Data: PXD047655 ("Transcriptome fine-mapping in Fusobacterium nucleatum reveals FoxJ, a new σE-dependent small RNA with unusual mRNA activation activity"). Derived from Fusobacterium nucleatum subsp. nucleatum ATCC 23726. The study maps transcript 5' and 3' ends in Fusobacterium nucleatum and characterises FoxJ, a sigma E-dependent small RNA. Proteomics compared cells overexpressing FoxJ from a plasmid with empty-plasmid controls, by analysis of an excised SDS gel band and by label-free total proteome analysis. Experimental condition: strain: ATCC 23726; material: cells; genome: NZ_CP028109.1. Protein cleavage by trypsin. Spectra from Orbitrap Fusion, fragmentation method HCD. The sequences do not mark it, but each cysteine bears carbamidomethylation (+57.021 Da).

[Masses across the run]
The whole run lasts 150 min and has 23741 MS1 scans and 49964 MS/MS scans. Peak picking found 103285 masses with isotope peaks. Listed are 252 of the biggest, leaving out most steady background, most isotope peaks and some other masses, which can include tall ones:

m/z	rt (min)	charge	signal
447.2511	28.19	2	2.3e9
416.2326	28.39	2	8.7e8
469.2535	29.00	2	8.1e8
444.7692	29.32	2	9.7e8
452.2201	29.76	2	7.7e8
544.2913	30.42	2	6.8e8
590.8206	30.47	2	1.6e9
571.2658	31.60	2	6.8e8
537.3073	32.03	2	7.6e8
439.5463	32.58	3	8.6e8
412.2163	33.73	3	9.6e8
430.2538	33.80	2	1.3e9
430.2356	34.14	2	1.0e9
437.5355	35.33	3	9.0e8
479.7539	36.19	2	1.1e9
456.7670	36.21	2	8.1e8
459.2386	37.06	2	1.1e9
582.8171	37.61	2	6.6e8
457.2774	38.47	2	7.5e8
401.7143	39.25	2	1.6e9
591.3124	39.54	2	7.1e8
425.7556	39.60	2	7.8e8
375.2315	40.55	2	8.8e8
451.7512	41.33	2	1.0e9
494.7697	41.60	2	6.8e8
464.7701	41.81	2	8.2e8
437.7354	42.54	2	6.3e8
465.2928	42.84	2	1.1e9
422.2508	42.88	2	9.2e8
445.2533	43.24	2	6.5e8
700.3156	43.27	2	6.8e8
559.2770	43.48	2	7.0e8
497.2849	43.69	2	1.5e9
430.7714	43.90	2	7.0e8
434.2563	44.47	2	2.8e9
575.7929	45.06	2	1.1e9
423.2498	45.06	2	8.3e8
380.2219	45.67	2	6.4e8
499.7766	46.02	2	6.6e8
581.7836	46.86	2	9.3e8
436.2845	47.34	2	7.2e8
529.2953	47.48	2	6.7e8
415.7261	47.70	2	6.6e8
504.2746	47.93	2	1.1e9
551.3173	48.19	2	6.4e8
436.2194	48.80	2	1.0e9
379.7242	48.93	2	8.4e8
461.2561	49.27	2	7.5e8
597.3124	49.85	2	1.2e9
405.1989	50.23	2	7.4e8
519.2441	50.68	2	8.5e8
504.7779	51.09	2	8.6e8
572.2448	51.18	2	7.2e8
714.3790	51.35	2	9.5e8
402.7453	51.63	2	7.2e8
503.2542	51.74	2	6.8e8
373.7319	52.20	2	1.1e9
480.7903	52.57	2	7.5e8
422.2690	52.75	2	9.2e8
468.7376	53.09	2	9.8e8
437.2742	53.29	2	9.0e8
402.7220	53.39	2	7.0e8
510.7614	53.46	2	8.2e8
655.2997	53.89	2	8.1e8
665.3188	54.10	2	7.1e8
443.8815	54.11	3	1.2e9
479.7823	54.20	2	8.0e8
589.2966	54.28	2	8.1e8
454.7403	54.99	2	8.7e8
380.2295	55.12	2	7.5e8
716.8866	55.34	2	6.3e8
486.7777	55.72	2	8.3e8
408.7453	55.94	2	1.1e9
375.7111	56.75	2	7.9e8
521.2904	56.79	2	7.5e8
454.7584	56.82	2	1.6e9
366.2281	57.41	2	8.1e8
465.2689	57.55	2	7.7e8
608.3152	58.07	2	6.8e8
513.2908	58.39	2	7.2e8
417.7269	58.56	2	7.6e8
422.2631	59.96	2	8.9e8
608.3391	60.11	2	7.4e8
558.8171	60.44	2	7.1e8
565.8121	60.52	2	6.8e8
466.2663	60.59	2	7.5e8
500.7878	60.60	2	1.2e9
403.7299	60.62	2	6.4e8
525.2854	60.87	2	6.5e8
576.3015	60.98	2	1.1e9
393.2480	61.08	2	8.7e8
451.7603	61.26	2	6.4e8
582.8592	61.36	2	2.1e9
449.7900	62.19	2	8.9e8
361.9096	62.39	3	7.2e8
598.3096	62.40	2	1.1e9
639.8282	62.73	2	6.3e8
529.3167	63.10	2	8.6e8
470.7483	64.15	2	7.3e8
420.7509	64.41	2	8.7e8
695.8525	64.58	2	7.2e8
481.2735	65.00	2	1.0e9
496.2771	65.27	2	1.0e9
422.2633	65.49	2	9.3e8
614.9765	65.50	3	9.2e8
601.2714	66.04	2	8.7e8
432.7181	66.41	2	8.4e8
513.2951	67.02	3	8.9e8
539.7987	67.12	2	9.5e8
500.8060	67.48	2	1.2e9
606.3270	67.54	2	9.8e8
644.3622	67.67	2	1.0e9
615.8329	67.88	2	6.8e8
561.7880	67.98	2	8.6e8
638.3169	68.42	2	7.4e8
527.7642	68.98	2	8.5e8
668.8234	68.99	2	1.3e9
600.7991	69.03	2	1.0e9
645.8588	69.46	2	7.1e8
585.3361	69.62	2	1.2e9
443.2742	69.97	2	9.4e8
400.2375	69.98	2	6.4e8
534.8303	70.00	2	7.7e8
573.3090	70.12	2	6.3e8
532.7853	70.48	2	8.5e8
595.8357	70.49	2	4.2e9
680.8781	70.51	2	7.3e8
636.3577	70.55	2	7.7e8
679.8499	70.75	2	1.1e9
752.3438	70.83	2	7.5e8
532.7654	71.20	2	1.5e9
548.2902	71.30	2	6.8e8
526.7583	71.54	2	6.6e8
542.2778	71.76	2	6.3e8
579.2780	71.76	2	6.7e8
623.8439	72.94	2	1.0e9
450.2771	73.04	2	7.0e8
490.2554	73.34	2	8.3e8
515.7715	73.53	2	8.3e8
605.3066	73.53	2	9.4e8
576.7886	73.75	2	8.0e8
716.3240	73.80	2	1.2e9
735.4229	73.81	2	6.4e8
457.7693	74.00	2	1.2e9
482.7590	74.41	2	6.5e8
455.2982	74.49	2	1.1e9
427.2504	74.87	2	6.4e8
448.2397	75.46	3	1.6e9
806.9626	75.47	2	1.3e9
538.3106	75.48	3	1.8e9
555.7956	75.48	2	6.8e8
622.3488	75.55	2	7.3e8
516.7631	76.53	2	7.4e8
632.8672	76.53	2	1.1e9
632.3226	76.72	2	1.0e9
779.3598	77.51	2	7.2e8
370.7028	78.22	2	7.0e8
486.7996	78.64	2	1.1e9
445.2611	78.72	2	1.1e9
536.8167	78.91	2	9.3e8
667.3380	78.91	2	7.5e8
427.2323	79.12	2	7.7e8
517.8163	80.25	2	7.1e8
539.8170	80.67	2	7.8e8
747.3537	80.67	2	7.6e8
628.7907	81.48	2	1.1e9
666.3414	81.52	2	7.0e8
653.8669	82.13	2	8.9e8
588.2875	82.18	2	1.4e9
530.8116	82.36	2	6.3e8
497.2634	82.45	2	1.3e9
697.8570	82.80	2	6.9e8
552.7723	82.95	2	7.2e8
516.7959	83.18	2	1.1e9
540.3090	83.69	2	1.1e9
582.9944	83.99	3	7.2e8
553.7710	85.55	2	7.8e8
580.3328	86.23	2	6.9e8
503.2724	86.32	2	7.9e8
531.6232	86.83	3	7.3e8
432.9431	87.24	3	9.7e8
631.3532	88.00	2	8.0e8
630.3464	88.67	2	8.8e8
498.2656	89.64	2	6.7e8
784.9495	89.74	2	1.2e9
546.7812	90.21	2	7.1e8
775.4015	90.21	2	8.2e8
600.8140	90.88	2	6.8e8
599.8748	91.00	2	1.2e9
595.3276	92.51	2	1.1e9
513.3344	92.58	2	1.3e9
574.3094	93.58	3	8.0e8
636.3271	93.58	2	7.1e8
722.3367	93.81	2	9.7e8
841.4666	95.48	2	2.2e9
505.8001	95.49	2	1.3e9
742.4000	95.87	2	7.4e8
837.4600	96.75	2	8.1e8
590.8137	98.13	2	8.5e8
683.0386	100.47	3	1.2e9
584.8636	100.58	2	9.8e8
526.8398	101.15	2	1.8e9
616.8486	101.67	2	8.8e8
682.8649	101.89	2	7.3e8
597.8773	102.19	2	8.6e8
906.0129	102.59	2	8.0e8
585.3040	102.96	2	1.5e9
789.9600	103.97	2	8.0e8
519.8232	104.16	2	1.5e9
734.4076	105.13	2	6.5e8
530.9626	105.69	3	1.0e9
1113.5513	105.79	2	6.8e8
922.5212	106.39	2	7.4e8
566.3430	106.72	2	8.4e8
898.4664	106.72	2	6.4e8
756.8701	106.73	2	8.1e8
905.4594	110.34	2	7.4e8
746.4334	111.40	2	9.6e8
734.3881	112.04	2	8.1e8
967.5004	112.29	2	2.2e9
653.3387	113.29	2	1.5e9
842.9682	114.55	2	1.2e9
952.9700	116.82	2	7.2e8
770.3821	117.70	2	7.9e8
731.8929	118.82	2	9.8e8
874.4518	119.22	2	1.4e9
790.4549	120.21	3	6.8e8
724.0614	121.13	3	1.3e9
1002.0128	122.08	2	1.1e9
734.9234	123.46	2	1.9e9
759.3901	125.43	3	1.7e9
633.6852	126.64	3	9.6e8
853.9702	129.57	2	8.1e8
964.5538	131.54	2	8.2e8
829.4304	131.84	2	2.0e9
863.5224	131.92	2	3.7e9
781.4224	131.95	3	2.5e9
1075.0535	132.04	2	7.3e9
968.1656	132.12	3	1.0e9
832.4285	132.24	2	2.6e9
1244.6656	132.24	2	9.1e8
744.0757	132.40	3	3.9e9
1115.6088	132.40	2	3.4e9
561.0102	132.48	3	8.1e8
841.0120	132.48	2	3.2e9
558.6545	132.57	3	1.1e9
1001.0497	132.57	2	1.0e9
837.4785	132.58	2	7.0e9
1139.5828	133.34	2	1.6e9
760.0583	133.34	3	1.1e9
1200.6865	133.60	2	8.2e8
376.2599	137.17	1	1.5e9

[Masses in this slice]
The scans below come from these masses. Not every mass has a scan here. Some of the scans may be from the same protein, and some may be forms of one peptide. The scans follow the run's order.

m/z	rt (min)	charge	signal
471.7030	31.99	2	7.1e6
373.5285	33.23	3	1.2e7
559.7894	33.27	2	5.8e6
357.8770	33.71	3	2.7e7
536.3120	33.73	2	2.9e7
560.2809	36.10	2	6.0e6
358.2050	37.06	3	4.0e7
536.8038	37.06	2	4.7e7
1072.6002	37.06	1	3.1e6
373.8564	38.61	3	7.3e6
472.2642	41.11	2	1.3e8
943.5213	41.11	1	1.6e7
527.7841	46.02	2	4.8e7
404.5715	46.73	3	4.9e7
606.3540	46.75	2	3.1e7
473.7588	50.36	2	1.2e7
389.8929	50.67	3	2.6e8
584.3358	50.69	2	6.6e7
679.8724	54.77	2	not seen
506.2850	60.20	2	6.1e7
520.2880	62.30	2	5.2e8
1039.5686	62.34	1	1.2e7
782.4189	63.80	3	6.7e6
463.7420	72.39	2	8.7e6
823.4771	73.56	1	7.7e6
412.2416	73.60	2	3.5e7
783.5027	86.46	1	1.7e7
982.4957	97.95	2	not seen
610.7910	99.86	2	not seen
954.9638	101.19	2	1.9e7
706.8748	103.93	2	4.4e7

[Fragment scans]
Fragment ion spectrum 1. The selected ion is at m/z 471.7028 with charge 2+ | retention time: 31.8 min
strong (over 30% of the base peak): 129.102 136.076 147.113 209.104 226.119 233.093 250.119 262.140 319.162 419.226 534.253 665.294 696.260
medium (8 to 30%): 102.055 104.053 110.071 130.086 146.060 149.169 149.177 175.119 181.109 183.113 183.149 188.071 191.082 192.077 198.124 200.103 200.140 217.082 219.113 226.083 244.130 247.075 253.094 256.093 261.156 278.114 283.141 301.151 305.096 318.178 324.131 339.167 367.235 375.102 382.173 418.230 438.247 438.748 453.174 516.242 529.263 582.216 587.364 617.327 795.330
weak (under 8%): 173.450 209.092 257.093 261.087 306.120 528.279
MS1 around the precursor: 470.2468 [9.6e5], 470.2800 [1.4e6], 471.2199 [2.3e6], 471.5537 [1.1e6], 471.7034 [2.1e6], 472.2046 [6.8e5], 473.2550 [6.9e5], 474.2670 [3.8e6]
Explained peaks: y1 147.113 | y2 261.156 | y3 318.178 | y4 419.226 | y5 534.253 | y6 665.294 | b2 278.114 | y1-H2O 129.102 | y1-NH3 130.086 | y2-NH3 244.130 | y3-NH3 301.151 | y5-H2O 516.242 | b2-NH3 261.087 | a2 250.119 | imm(M) 104.053 | imm(Y) 136.076
Best match: NYMDTGNK
Match probability: 99%
Source protein: Aminotransferase (HMPREF0397_0747, D5RC12)
Likely interfering peptide: AHDEENVAQVGDK/3 at m/z 471.22, with b2 209.104 | y2 262.140 | y3 319.162 | b3 324.131 | y4 418.230 | b4 453.174 | b5 582.216 | y6 617.327 | b6 696.260 | b7 795.330

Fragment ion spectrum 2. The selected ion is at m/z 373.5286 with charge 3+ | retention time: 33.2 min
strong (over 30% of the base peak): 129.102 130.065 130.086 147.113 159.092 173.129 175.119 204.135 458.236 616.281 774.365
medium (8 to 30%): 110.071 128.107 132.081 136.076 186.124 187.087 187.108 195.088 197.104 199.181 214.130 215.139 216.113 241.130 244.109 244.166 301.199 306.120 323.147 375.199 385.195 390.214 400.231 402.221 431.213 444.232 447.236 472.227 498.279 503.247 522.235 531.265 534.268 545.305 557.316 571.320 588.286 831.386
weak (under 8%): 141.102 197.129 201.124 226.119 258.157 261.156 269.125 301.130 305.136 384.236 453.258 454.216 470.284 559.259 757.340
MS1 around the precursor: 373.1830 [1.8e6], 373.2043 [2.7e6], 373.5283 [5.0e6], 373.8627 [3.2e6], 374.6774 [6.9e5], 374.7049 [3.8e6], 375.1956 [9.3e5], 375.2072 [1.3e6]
Explained peaks: y1 147.113 | y2 204.135 | y3 390.214 | y4 447.236 | y5 534.268 | y10 2+ 503.247 | b4 384.236 | b5 498.279 | y1-H2O 129.102 | y1-NH3 130.086 | y2-H2O 186.124 | y2-NH3 187.108 | b5-NH3 2+ 241.130 | a5 470.284 | int(GWG) 301.130 | int(GRGN) 385.195 | imm(W) 159.092
Best match: IGRGNSSGWGK
Match probability: 99%
Source protein: Large ribosomal subunit protein uL15 (rplO, Q8RIH5)

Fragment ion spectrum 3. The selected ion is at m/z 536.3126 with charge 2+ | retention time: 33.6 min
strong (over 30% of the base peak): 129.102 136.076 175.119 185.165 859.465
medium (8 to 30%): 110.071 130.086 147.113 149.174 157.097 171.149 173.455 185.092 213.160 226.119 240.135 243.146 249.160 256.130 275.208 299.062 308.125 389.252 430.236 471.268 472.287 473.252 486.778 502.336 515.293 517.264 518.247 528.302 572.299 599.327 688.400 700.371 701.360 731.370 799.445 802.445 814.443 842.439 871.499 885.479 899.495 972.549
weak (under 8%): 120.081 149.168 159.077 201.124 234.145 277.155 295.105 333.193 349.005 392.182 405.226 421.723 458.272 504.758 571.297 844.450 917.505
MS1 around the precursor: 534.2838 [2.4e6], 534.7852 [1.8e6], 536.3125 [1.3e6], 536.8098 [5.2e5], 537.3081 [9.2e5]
Explained peaks: y1 147.113 | y2 275.208 | y3 389.252 | y4 502.336 | y6 688.400 | y7 802.445 | y8 859.465 | y8 2+ 430.236 | y9 972.549 | y9 2+ 486.778 | b2 213.160 | y1-H2O 129.102 | y1-NH3 130.086 | y8-NH3 842.439 | y8-NH3 2+ 421.723 | a2 185.165
Best match: VLGNGELNKK
Match probability: 99%
Source protein: Large ribosomal subunit protein uL15 (rplO, Q8RIH5)

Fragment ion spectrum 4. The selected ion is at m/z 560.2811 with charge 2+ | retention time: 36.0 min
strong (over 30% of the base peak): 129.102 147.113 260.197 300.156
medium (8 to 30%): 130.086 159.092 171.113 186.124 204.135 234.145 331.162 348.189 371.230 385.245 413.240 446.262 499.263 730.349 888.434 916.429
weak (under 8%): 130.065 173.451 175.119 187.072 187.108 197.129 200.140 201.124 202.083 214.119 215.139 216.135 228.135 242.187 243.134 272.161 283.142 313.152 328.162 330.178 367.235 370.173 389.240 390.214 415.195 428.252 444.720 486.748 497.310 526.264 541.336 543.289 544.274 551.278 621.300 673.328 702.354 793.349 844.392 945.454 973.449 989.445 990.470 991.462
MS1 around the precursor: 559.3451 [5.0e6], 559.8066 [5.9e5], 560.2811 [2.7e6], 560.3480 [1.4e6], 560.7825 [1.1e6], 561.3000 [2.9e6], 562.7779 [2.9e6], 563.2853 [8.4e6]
Compared with scan 2, the neutral mass is about 0.98 Da heavier. The peaks in common include that scan's y1, y2 and y3. Shifted by that mass: scan 2's b5 to 499.263.
Explained peaks: y1 147.113 | y2 204.135 | y3 390.214 | y6 621.300 | y8 793.349 | b2 171.113 | b5 499.263 | b7 673.328 | b8 730.349 | b9 916.429 | b10 973.449 | y1-H2O 129.102 | y1-NH3 130.086 | y2-H2O 186.124 | y2-NH3 187.108 | y10-NH3 989.445 | b7-H2O 2+ 328.162 | a8 702.354 | a9 888.434 | a10 945.454 | prec-H2O 2+ 551.278 | imm(W) 159.092
Best match: IGRGN[+0.9840]SSGWGK
Match probability: 98%
Source protein: Large ribosomal subunit protein uL15 (rplO, Q8RIH5)

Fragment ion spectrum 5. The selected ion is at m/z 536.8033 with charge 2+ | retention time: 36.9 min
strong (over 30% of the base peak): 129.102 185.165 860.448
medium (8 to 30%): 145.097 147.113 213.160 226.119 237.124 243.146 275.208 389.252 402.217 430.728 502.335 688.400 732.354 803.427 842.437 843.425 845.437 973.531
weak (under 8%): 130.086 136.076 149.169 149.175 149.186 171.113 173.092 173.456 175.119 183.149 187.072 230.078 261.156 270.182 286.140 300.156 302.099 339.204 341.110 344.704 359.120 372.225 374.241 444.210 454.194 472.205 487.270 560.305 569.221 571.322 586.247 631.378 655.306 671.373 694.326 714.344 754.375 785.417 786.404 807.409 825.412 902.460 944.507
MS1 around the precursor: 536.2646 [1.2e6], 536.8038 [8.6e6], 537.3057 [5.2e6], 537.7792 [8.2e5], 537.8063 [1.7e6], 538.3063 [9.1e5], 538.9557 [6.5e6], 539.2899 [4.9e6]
Compared with scan 3, this peptide measures about 0.98 Da heavier. Recurring here: that scan's b2, y1, y2, y3, y4 and y6. Moved by the same mass, divided by the ion's charge: that scan's y7 to 803.427, y8 to 860.448, y8 2+ to 430.728, y9 to 973.531, y9 2+ to 487.270.
Explained peaks: y1 147.113 | y2 275.208 | y3 389.252 | y4 502.335 | y5 631.378 | y6 688.400 | y6 2+ 344.704 | y7 803.427 | y7 2+ 402.217 | y8 860.448 | y8 2+ 430.728 | y9 973.531 | y9 2+ 487.270 | b2 213.160 | b3 270.182 | y1-H2O 129.102 | y1-NH3 130.086 | y3-NH3 372.225 | y6-NH3 671.373 | y7-H2O 785.417 | y7-NH3 786.404 | y8-H2O 842.437 | y8-NH3 843.425 | a2 185.165 | int(LG) 171.113 | int(GE) 187.072 | int(GN[+0.9840]G) 230.078 | int(NK) 243.146 | int(LGN[+0.9840]) 286.140 | int(GEL) 300.156 | int(N[+0.9840]GE) 302.099 | int(GN[+0.9840]GE) 359.120
Best match: VLGN[+0.9840]GELNKK
Match probability: 99%
Source protein: Large ribosomal subunit protein uL15 (rplO, Q8RIH5)

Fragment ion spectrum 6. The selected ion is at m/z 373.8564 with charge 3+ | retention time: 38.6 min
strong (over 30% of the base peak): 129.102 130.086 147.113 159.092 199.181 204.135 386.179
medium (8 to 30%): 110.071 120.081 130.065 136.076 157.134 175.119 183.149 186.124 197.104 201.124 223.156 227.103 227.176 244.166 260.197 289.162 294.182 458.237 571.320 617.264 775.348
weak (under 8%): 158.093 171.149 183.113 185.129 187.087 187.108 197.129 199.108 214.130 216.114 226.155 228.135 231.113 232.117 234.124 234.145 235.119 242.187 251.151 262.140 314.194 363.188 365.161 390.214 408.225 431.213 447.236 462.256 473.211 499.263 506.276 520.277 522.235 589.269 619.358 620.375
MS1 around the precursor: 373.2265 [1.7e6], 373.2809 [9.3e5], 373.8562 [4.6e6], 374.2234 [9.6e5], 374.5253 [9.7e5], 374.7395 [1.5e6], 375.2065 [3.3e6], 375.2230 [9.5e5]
The same neutral mass as scan 4, at another charge, but 3 min later. Shared peaks include scan 4's b5, y1, y2 and y3.
Explained peaks: y1 147.113 | y2 204.135 | y3 390.214 | y4 447.236 | b5 499.263 | y1-H2O 129.102 | y1-NH3 130.086 | y2-H2O 186.124 | y2-NH3 187.108 | int(GRGN[+0.9840]) 386.179 | imm(W) 159.092
Best match: IGRGN[+0.9840]SSGWGK
Match probability: 95%
Source protein: Large ribosomal subunit protein uL15 (rplO, Q8RIH5)

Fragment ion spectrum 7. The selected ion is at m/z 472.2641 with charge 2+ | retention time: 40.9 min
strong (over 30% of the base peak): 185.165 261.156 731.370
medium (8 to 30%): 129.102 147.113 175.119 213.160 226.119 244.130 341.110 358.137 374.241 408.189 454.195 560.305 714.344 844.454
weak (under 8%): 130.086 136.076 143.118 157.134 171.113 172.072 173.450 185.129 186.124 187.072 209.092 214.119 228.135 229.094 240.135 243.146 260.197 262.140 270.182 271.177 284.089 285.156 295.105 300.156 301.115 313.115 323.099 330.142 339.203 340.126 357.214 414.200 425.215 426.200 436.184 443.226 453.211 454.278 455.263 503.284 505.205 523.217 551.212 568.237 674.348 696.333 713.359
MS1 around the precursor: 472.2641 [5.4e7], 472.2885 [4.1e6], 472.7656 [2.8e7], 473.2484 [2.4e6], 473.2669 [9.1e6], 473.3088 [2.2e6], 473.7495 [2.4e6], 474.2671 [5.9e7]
Compared with scan 3, the neutral mass is about 128.10 Da lighter. Shared peaks include that scan's b2 and y1. Shifted by that mass: scan 3's y3 to 261.156 (y2 here), y4 to 374.241 (y3 here), y6 to 560.305 (y5 here), y7 to 674.348 (y6 here), y8 to 731.370 (y7 here).
Explained peaks: y1 147.113 | y2 261.156 | y3 374.241 | y4 503.284 | y5 560.305 | y6 674.348 | y7 731.370 | y8 844.454 | b2 213.160 | b3 270.182 | y1-H2O 129.102 | y1-NH3 130.086 | y2-H2O 243.146 | y2-NH3 244.130 | y3-NH3 357.214 | y7-H2O 713.359 | y7-NH3 714.344 | a2 185.165 | int(LG-CO) 143.118 | int(LG) 171.113 | int(GN) 172.072 | int(GE) 187.072 | int(LN) 228.135 | int(GNG) 229.094 | int(LGN) 285.156 | int(GEL) 300.156 | int(NGE) 301.115 | int(GNGE) 358.137 | int(NGEL) 414.200
Best match: VLGNGELNK
Match probability: 99%
Source protein: Large ribosomal subunit protein uL15 (rplO, Q8RIH5)

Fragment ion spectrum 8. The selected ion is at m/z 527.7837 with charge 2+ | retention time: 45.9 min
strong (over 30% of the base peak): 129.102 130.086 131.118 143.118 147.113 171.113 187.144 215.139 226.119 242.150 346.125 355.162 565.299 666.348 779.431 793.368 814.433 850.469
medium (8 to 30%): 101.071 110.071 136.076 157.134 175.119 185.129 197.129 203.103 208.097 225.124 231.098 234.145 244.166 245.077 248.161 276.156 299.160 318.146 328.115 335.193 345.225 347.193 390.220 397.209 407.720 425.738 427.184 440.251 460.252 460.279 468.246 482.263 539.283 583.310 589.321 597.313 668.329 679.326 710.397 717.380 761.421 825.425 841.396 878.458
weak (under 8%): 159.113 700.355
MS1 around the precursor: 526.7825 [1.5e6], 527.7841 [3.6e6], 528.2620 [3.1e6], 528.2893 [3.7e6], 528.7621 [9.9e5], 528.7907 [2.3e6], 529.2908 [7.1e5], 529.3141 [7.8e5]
Explained peaks: no assignments
Best match: no peptide assigned
A peptide near this m/z would explain some peaks: LQPQEIAEK/2 at m/z 528.29, with y1 147.113 | b2 242.150 | y2 276.156 | y3 347.193 | y4 460.279 | y5 589.321 | y6 717.380 | y7 814.433

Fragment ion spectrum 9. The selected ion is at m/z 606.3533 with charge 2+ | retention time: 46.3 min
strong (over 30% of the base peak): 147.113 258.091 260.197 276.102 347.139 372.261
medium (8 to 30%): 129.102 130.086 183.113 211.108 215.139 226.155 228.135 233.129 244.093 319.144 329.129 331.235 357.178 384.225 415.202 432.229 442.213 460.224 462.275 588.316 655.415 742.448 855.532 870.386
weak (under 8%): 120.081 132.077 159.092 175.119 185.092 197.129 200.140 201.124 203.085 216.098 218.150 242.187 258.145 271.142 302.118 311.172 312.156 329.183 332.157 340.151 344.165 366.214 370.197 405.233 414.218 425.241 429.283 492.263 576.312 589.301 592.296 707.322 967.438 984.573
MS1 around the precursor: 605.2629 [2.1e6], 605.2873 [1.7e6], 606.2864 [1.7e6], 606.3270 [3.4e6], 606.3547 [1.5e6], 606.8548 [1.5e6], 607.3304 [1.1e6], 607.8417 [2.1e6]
Explained peaks: y1 147.113 | y3 372.261 | y6 655.415 | y7 742.448 | y8 855.532 | y9 984.573 | b2 228.135 | b3 357.178 | y1-H2O 129.102 | y1-NH3 130.086 | b2-NH3 211.108 | b3-NH3 340.151 | a2 200.140 | a3 329.183
Best match: LNELSPSVPKK
Match probability: 99%
Source protein: Large ribosomal subunit protein uL15 (rplO, Q8RIH5)

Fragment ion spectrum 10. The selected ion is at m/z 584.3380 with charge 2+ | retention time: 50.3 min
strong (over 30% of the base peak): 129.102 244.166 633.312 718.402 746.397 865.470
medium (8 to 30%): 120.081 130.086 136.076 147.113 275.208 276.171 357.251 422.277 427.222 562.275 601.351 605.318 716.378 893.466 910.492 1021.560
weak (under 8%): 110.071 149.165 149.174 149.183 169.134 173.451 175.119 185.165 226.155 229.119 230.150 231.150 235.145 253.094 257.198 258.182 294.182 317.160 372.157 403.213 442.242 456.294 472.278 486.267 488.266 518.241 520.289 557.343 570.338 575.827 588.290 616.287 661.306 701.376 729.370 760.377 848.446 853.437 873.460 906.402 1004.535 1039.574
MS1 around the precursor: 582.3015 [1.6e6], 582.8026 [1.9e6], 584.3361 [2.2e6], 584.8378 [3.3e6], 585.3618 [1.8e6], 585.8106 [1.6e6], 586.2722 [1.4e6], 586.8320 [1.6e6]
Explained peaks: y1 147.113 | y2 275.208 | y3 422.277 | b5 562.275 | b6 633.312 | b6 2+ 317.160 | b7 746.397 | b8 893.466 | b9 1021.560 | y1-H2O 129.102 | y1-NH3 130.086 | y2-H2O 257.198 | y2-NH3 258.182 | b6-NH3 616.287 | b7-NH3 729.370 | b9-NH3 1004.535 | a6 605.318 | a7 718.402 | a8 865.470 | prec-NH3 2+ 575.827 | imm(F) 120.081
Best match: RGFSNAIFKK
Match probability: 99%
Source protein: Large ribosomal subunit protein uL15 (rplO, Q8RIH5)

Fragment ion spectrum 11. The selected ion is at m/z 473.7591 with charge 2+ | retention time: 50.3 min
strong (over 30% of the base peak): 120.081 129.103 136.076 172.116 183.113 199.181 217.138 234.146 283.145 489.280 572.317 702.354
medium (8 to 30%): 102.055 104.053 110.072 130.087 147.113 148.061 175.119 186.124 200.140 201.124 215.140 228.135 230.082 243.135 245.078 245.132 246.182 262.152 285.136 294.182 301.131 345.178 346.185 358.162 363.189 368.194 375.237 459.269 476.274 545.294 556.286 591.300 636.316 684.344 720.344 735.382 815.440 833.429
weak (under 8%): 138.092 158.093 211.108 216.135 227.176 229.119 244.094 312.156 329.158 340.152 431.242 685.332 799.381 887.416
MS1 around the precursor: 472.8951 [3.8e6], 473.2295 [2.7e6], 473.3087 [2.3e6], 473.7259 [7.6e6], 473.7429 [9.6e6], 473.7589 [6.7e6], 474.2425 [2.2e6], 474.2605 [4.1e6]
Explained peaks: y1 147.113 | y2 234.146 | y3 363.189 | y4 476.274 | y5 591.300 | y6 720.344 | y7 833.429 | b2 227.176 | y1-H2O 129.103 | y1-NH3 130.087 | y2-H2O 216.135 | y3-H2O 345.178 | a2 199.181 | imm(E) 102.055
Best match: IIEDLESK
Match probability: 99%
Source protein: Aminotransferase (HMPREF0397_0747, D5RC12)
Likely interfering peptide: MLENLGNR/2 at m/z 473.74, with y1 175.119 | b2 245.132 | y3 346.185 | y4 459.269 | y6 702.354 | y7 815.440

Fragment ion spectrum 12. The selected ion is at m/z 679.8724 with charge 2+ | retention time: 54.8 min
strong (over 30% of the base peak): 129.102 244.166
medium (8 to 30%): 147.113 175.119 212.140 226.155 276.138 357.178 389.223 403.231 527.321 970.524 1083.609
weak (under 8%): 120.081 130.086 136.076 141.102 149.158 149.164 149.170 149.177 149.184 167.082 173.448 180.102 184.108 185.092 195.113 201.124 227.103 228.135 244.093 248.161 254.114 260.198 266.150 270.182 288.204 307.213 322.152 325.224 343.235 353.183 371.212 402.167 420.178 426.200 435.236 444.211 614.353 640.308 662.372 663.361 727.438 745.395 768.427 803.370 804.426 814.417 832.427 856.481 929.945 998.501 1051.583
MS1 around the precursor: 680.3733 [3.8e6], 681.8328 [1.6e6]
Explained peaks: y1 147.113 | y2 244.166 | y3 343.235 | y5 527.321 | y6 614.353 | y7 727.438 | y8 856.481 | y9 970.524 | y10 1083.609 | b2 276.138 | b3 389.223 | b6 745.395 | b7 832.427 | y1-H2O 129.102 | y1-NH3 130.086 | y2-H2O 226.155 | y3-H2O 325.224 | b2-CH4SO 212.140 | b3-H2O 371.212 | b7-CH4SO 768.427 | b7-H2O 814.417 | b9-H2O 998.501 | b10-CH4SO 1051.583 | a7 804.426 | int(SP-H2O) 167.082 | int(SP) 185.092 | int(LS) 201.124 | int(LN) 228.135 | int(NE) 244.093 | int(LNE) 357.178 | int(NELS) 444.211
Best match: M[+15.9949]KLNELSPSVPK
Match probability: 99%
Source protein: Large ribosomal subunit protein uL15 (rplO, Q8RIH5)

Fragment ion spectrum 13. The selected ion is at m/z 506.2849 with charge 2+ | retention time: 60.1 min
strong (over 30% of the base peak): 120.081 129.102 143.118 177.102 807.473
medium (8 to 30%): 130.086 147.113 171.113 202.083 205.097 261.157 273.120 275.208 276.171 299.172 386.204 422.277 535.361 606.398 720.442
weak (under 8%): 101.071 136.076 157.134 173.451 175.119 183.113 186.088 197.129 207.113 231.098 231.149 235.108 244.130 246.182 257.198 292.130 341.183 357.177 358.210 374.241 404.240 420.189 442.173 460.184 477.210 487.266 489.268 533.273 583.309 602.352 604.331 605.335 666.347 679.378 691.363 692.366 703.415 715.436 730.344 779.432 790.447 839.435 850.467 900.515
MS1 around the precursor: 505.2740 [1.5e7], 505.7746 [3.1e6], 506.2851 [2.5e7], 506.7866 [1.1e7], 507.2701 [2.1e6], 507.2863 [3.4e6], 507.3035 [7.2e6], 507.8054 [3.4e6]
Compared with scan 10, the neutral mass is about 156.11 Da lighter. The peaks in common include that scan's y1, y2 and y3. Shifted by that mass: scan 10's b6 to 477.210 (b5 here).
Explained peaks: y1 147.113 | y2 275.208 | y3 422.277 | y4 535.361 | y5 606.398 | y6 720.442 | y7 807.473 | y7 2+ 404.240 | b2 205.097 | b3 292.130 | b5 477.210 | y1-H2O 129.102 | y1-NH3 130.086 | y2-H2O 257.198 | y6-NH3 703.415 | y7-NH3 790.447 | b5-NH3 460.184 | a2 177.102 | int(NA) 186.088 | int(SN) 202.083 | int(FS-CO) 207.113 | int(FS) 235.108 | int(SNA) 273.120 | int(FK) 276.171 | int(NAI) 299.172 | int(SNAI) 386.204 | int(FSNA) 420.189 | imm(F) 120.081
Best match: GFSNAIFKK
Match probability: 99%
Source protein: Large ribosomal subunit protein uL15 (rplO, Q8RIH5)

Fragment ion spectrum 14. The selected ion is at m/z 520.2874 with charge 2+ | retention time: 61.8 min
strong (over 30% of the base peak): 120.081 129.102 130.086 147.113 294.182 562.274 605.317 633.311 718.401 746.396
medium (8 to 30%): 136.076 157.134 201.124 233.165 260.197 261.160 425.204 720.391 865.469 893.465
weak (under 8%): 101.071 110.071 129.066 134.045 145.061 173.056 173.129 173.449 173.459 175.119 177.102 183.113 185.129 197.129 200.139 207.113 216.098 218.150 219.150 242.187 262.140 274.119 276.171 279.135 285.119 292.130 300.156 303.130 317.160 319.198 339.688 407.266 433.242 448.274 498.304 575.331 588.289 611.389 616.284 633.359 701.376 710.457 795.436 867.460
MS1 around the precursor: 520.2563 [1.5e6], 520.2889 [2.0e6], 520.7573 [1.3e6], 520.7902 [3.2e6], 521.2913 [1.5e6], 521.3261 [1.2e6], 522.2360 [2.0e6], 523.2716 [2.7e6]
Against scan 10, the neutral mass is about 128.10 Da lighter. Recurring here: that scan's b5, b6, b6 2+, b7, b8 and y1. Moved by the same mass: scan 10's y3 to 294.182 (y2 here).
Explained peaks: y1 147.113 | y2 294.182 | y3 407.266 | b5 562.274 | b6 633.311 | b6 2+ 317.160 | b7 746.396 | b8 893.465 | y1-H2O 129.102 | y1-NH3 130.086 | y2-H2O 276.171 | b6-NH3 616.284 | a6 605.317 | a7 718.401 | a8 865.469 | int(AI-CO) 157.134 | int(AI) 185.129 | int(IF-CO) 233.165 | int(IF) 261.160 | int(GFS-H2O) 274.119 | int(GFS) 292.130 | imm(F) 120.081
Best match: RGFSNAIFK
Match probability: 99%
Source protein: Large ribosomal subunit protein uL15 (rplO, Q8RIH5)

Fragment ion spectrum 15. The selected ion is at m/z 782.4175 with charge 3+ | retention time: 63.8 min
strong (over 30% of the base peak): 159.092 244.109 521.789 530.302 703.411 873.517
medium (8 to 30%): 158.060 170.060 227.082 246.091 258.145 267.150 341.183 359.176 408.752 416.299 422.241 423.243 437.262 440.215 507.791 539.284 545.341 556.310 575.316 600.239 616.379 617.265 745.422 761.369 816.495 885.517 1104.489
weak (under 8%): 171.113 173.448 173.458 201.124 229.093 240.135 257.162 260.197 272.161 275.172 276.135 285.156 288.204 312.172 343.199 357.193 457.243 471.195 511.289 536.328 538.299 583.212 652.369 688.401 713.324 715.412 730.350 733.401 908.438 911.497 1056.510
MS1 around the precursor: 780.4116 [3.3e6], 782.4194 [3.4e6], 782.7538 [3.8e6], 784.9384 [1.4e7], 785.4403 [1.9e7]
Explained peaks: no assignments
Best match: no reliable match

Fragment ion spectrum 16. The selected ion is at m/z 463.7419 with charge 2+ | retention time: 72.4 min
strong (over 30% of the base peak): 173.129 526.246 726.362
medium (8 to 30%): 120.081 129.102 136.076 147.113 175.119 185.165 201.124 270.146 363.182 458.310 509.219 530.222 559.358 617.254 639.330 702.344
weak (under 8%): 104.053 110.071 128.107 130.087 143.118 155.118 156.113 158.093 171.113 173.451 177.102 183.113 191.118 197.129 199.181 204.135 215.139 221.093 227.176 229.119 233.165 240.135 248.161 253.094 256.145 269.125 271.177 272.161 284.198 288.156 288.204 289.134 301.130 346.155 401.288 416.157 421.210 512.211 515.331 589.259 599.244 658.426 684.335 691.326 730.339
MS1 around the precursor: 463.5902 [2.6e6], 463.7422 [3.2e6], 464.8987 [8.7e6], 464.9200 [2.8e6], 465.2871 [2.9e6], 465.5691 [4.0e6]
Explained peaks: y1 175.119 | y3 363.182 | y4 526.246 | y5 639.330 | y6 726.362 | b2 201.124 | b3 288.156 | y1-NH3 158.093 | y2-NH3 289.134 | y3-NH3 346.155 | y4-NH3 509.219 | b2-H2O 183.113 | b3-H2O 270.146 | a2 173.129 | int(YG) 221.093 | int(SIYG) 421.210 | imm(M) 104.053 | imm(Y) 136.076
Best match: SLSIYGMR
Match probability: 98%
Source protein: Aminotransferase (HMPREF0397_0747, D5RC12)
Likely interfering peptide: EREDSIVTGIIR/3 at m/z 463.26, with y2 288.204 | y3 401.288 | y4 458.310 | b4 530.222 | y5 559.358 | b5 617.254 | y6 658.426 | b6 730.339

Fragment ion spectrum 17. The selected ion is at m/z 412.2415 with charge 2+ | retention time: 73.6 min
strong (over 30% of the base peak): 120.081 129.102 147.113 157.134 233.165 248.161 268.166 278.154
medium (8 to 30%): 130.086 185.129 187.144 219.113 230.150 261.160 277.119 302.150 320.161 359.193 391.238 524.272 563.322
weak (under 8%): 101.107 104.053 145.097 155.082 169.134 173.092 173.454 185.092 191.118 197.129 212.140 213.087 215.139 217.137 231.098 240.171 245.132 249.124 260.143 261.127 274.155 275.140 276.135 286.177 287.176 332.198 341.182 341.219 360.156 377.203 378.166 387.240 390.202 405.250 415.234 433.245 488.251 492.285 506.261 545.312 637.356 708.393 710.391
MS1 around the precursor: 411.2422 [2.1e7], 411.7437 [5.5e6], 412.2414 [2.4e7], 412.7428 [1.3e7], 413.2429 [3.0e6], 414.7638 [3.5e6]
Explained peaks: y1 147.113 | y2 278.154 | y3 391.238 | y4 492.285 | y5 563.322 | y6 710.391 | b2 261.160 | b3 332.198 | b4 433.245 | y1-H2O 129.102 | y1-NH3 130.086 | y2-H2O 260.143 | y2-NH3 261.127 | y5-H2O 545.312 | b4-H2O 415.234 | a2 233.165 | a4 405.250 | int(AT-CO) 145.097 | int(AT-H2O) 155.082 | int(AT) 173.092 | int(TI-CO) 187.144 | int(FA-CO) 191.118 | int(TI-H2O) 197.129 | int(TI) 215.139 | int(IM-CO) 217.137 | int(FA) 219.113 | int(IM) 245.132 | int(ATI-H2O) 268.166 | int(ATI) 286.177 | int(FAT-H2O) 302.150 | int(FAT) 320.161 | imm(K) 101.107 | imm(M) 104.053 | imm(F) 120.081
Best match: LFATIMK
Match probability: 99%
Source protein: Aminotransferase (HMPREF0397_0747, D5RC12)

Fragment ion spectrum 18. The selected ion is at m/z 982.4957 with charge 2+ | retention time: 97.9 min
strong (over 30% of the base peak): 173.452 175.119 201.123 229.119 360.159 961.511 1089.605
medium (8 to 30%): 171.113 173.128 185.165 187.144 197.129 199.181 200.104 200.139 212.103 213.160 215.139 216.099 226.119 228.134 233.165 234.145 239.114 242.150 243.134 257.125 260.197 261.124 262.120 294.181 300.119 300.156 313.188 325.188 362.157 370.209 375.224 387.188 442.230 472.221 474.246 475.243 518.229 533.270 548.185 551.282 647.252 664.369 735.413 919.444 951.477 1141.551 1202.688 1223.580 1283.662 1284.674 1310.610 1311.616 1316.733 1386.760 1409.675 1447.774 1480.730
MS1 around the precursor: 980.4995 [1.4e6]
Explained peaks: y2 294.181 | y4 551.282 | y5 664.369 | y10 1223.580 | y11 1310.610 | y12 1409.675 | y13 1480.730 | b2 171.113 | b3 242.150 | b4 370.209 | y4-H2O 533.270 | y11 M+1 1311.616
Best match: IGAQIAVSSDEEVIQEFK isolated at M+1
Match probability: 75%
Lower-ranked matches: IGAQ[+0.9840]IAVSSDEEVIQEFK, probability 15%
The extra dalton could be deamidation or an isotope peak.
Source protein: Aminotransferase (HMPREF0397_0747, D5RC12)

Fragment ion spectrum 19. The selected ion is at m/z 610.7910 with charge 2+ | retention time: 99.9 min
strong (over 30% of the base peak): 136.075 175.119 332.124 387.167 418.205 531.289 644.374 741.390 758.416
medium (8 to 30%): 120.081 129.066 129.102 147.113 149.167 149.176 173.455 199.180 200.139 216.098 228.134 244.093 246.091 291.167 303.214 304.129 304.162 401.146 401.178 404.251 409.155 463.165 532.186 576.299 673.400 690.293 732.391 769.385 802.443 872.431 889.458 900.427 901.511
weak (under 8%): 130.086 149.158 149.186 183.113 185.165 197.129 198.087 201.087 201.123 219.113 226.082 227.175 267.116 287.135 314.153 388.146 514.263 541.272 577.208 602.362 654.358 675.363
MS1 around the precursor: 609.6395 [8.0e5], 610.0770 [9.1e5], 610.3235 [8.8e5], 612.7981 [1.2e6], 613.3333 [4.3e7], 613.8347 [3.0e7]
Explained peaks: y1 175.119 | y2 304.162 | y3 418.205 | y4 531.289 | y5 644.374 | y6 758.416 | y7 889.458 | b3 332.124 | b4 463.165 | b5 577.208 | b6 690.293 | y2-NH3 287.135 | y3-NH3 401.178 | y4-NH3 514.263 | y6-NH3 741.390 | y7-NH3 872.431 | a3 304.129 | int(LL-CO) 199.180 | int(NL-CO) 200.139 | int(NE-CO) 216.098 | int(NE-H2O) 226.082 | int(LL) 227.175 | int(NL) 228.134 | int(NE) 244.093 | int(MN) 246.091 | int(YMN) 409.155 | imm(Y) 136.075
Best match: [-17.0265]-QGYMNLLNER
Match probability: 99%
Source protein: Aminotransferase (HMPREF0397_0747, D5RC12)

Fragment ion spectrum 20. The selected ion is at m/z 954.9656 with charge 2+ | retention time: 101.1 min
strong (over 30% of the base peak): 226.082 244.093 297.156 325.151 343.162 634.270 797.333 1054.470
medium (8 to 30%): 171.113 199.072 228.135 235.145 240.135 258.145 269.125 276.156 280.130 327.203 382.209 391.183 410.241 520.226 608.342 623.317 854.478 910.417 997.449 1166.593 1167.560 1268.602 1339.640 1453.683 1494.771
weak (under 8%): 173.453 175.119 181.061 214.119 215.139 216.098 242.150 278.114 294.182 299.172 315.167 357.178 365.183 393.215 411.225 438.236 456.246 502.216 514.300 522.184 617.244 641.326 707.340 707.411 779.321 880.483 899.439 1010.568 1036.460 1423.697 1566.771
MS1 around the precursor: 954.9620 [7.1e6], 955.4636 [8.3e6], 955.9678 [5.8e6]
Explained peaks: y2 276.156 | y3 391.183 | y4 520.226 | y5 634.270 | y6 797.333 | y7 910.417 | y8 997.449 | y9 1054.470 | y10 1167.560 | y11 1268.602 | y12 1339.640 | y13 1453.683 | y14 1566.771 | b2 244.093 | b3 343.162 | b4 456.246 | b6 641.326 | y2-H2O 258.145 | y4-H2O 502.216 | y5-NH3 617.244 | y6-H2O 779.321 | y9-H2O 1036.460 | b2-H2O 226.082 | b3-H2O 325.151 | b4-H2O 438.236 | b6-H2O 623.317 | a2 216.098 | a3 315.167 | int(IG) 171.113 | int(NV) 214.119 | int(TI) 215.139 | int(IN) 228.135 | int(YN) 278.114 | int(INA) 299.172 | int(NVI) 327.203 | int(YNED) 522.184
Best match: ENVINATIGSLYNEDEK
Match probability: 99%
Source protein: Aminotransferase (HMPREF0397_0747, D5RC12)

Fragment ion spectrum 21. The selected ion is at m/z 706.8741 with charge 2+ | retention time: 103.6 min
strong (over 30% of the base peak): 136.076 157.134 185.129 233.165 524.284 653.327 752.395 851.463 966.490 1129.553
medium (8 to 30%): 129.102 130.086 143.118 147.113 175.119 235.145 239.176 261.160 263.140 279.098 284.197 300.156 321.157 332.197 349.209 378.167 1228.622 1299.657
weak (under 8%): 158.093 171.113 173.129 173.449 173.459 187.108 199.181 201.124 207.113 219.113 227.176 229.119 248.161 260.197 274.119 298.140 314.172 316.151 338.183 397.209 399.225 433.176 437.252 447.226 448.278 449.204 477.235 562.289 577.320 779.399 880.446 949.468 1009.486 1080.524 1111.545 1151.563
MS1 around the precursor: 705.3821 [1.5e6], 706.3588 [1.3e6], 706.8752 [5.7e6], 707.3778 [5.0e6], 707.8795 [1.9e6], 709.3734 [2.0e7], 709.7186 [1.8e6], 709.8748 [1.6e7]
Explained peaks: y1 175.119 | y2 338.183 | y3 437.252 | y4 524.284 | y5 653.327 | y6 752.395 | y7 851.463 | y8 966.490 | y9 1129.553 | y10 1228.622 | y11 1299.657 | b2 185.129 | b3 284.197 | b5 562.289 | y1-NH3 158.093 | y2-NH3 321.157 | y8-NH3 949.468 | y9-H2O 1111.545 | a2 157.134 | int(AV-CO) 143.118 | int(AV) 171.113 | int(SV) 187.108 | int(VE-CO) 201.124 | int(VE) 229.119 | int(VY-CO) 235.145 | int(VY) 263.140 | int(YD) 279.098 | int(VES-H2O) 298.140 | int(DVV) 314.172 | int(VES) 316.151 | int(VYD) 378.167 | int(AVYD) 449.204 | int(VYDV) 477.235 | imm(Y) 136.076
Best match: LAVYDVVESVYR
Match probability: 99%
Source protein: Aminotransferase (HMPREF0397_0747, D5RC12)

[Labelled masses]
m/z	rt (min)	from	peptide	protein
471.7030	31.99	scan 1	NYMDTGNK	Aminotransferase (D5RC12)
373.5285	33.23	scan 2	IGRGNSSGWGK	rplO
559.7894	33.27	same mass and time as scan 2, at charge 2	IGRGNSSGWGK	rplO
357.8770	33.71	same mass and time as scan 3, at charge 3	VLGNGELNKK	rplO
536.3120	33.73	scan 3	VLGNGELNKK	rplO
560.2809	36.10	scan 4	IGRGN[+0.9840]SSGWGK	rplO
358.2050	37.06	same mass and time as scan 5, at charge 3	VLGN[+0.9840]GELNKK	rplO
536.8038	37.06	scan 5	VLGN[+0.9840]GELNKK	rplO
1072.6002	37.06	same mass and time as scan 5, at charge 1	VLGN[+0.9840]GELNKK	rplO
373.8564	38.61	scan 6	IGRGN[+0.9840]SSGWGK	rplO
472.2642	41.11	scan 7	VLGNGELNK	rplO
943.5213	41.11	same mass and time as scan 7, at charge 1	VLGNGELNK	rplO
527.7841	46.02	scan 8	not assigned	-
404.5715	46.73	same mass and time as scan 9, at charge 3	LNELSPSVPKK	rplO
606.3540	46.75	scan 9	LNELSPSVPKK	rplO
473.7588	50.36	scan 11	IIEDLESK	Aminotransferase (D5RC12)
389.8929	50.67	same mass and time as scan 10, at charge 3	RGFSNAIFKK	rplO
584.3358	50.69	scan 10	RGFSNAIFKK	rplO
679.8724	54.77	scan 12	M[+15.9949]KLNELSPSVPK	rplO
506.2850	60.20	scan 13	GFSNAIFKK	rplO
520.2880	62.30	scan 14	RGFSNAIFK	rplO
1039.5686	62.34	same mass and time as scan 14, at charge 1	RGFSNAIFK	rplO
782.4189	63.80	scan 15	not assigned	-
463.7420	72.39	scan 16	SLSIYGMR	Aminotransferase (D5RC12)
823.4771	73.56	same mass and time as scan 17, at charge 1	LFATIMK	Aminotransferase (D5RC12)
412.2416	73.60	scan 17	LFATIMK	Aminotransferase (D5RC12)
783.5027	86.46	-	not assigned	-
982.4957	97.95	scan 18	IGAQIAVSSDEEVIQEFK isolated at M+1 (uncertain)	Aminotransferase (D5RC12)
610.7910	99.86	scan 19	[-17.0265]-QGYMNLLNER	Aminotransferase (D5RC12)
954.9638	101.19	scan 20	ENVINATIGSLYNEDEK	Aminotransferase (D5RC12)
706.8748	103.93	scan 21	LAVYDVVESVYR	Aminotransferase (D5RC12)

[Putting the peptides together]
- Scans 1, 11, 16, 17, 18, 19, 20 and 21: 8 peptides of Aminotransferase (HMPREF0397_0747, D5RC12). These scans cover residues 32-60, 120-127, 260-285, 306-312, 325-334 and 369-376 of its 415 residues.
- Scans 2, 3, 4, 5, 6, 7, 9, 10, 12, 13 and 14: 8 peptides of Large ribosomal subunit protein uL15 (rplO, Q8RIH5). These scans cover residues 1-13, 18-28, 63-72 and 112-121 of its 159 residues.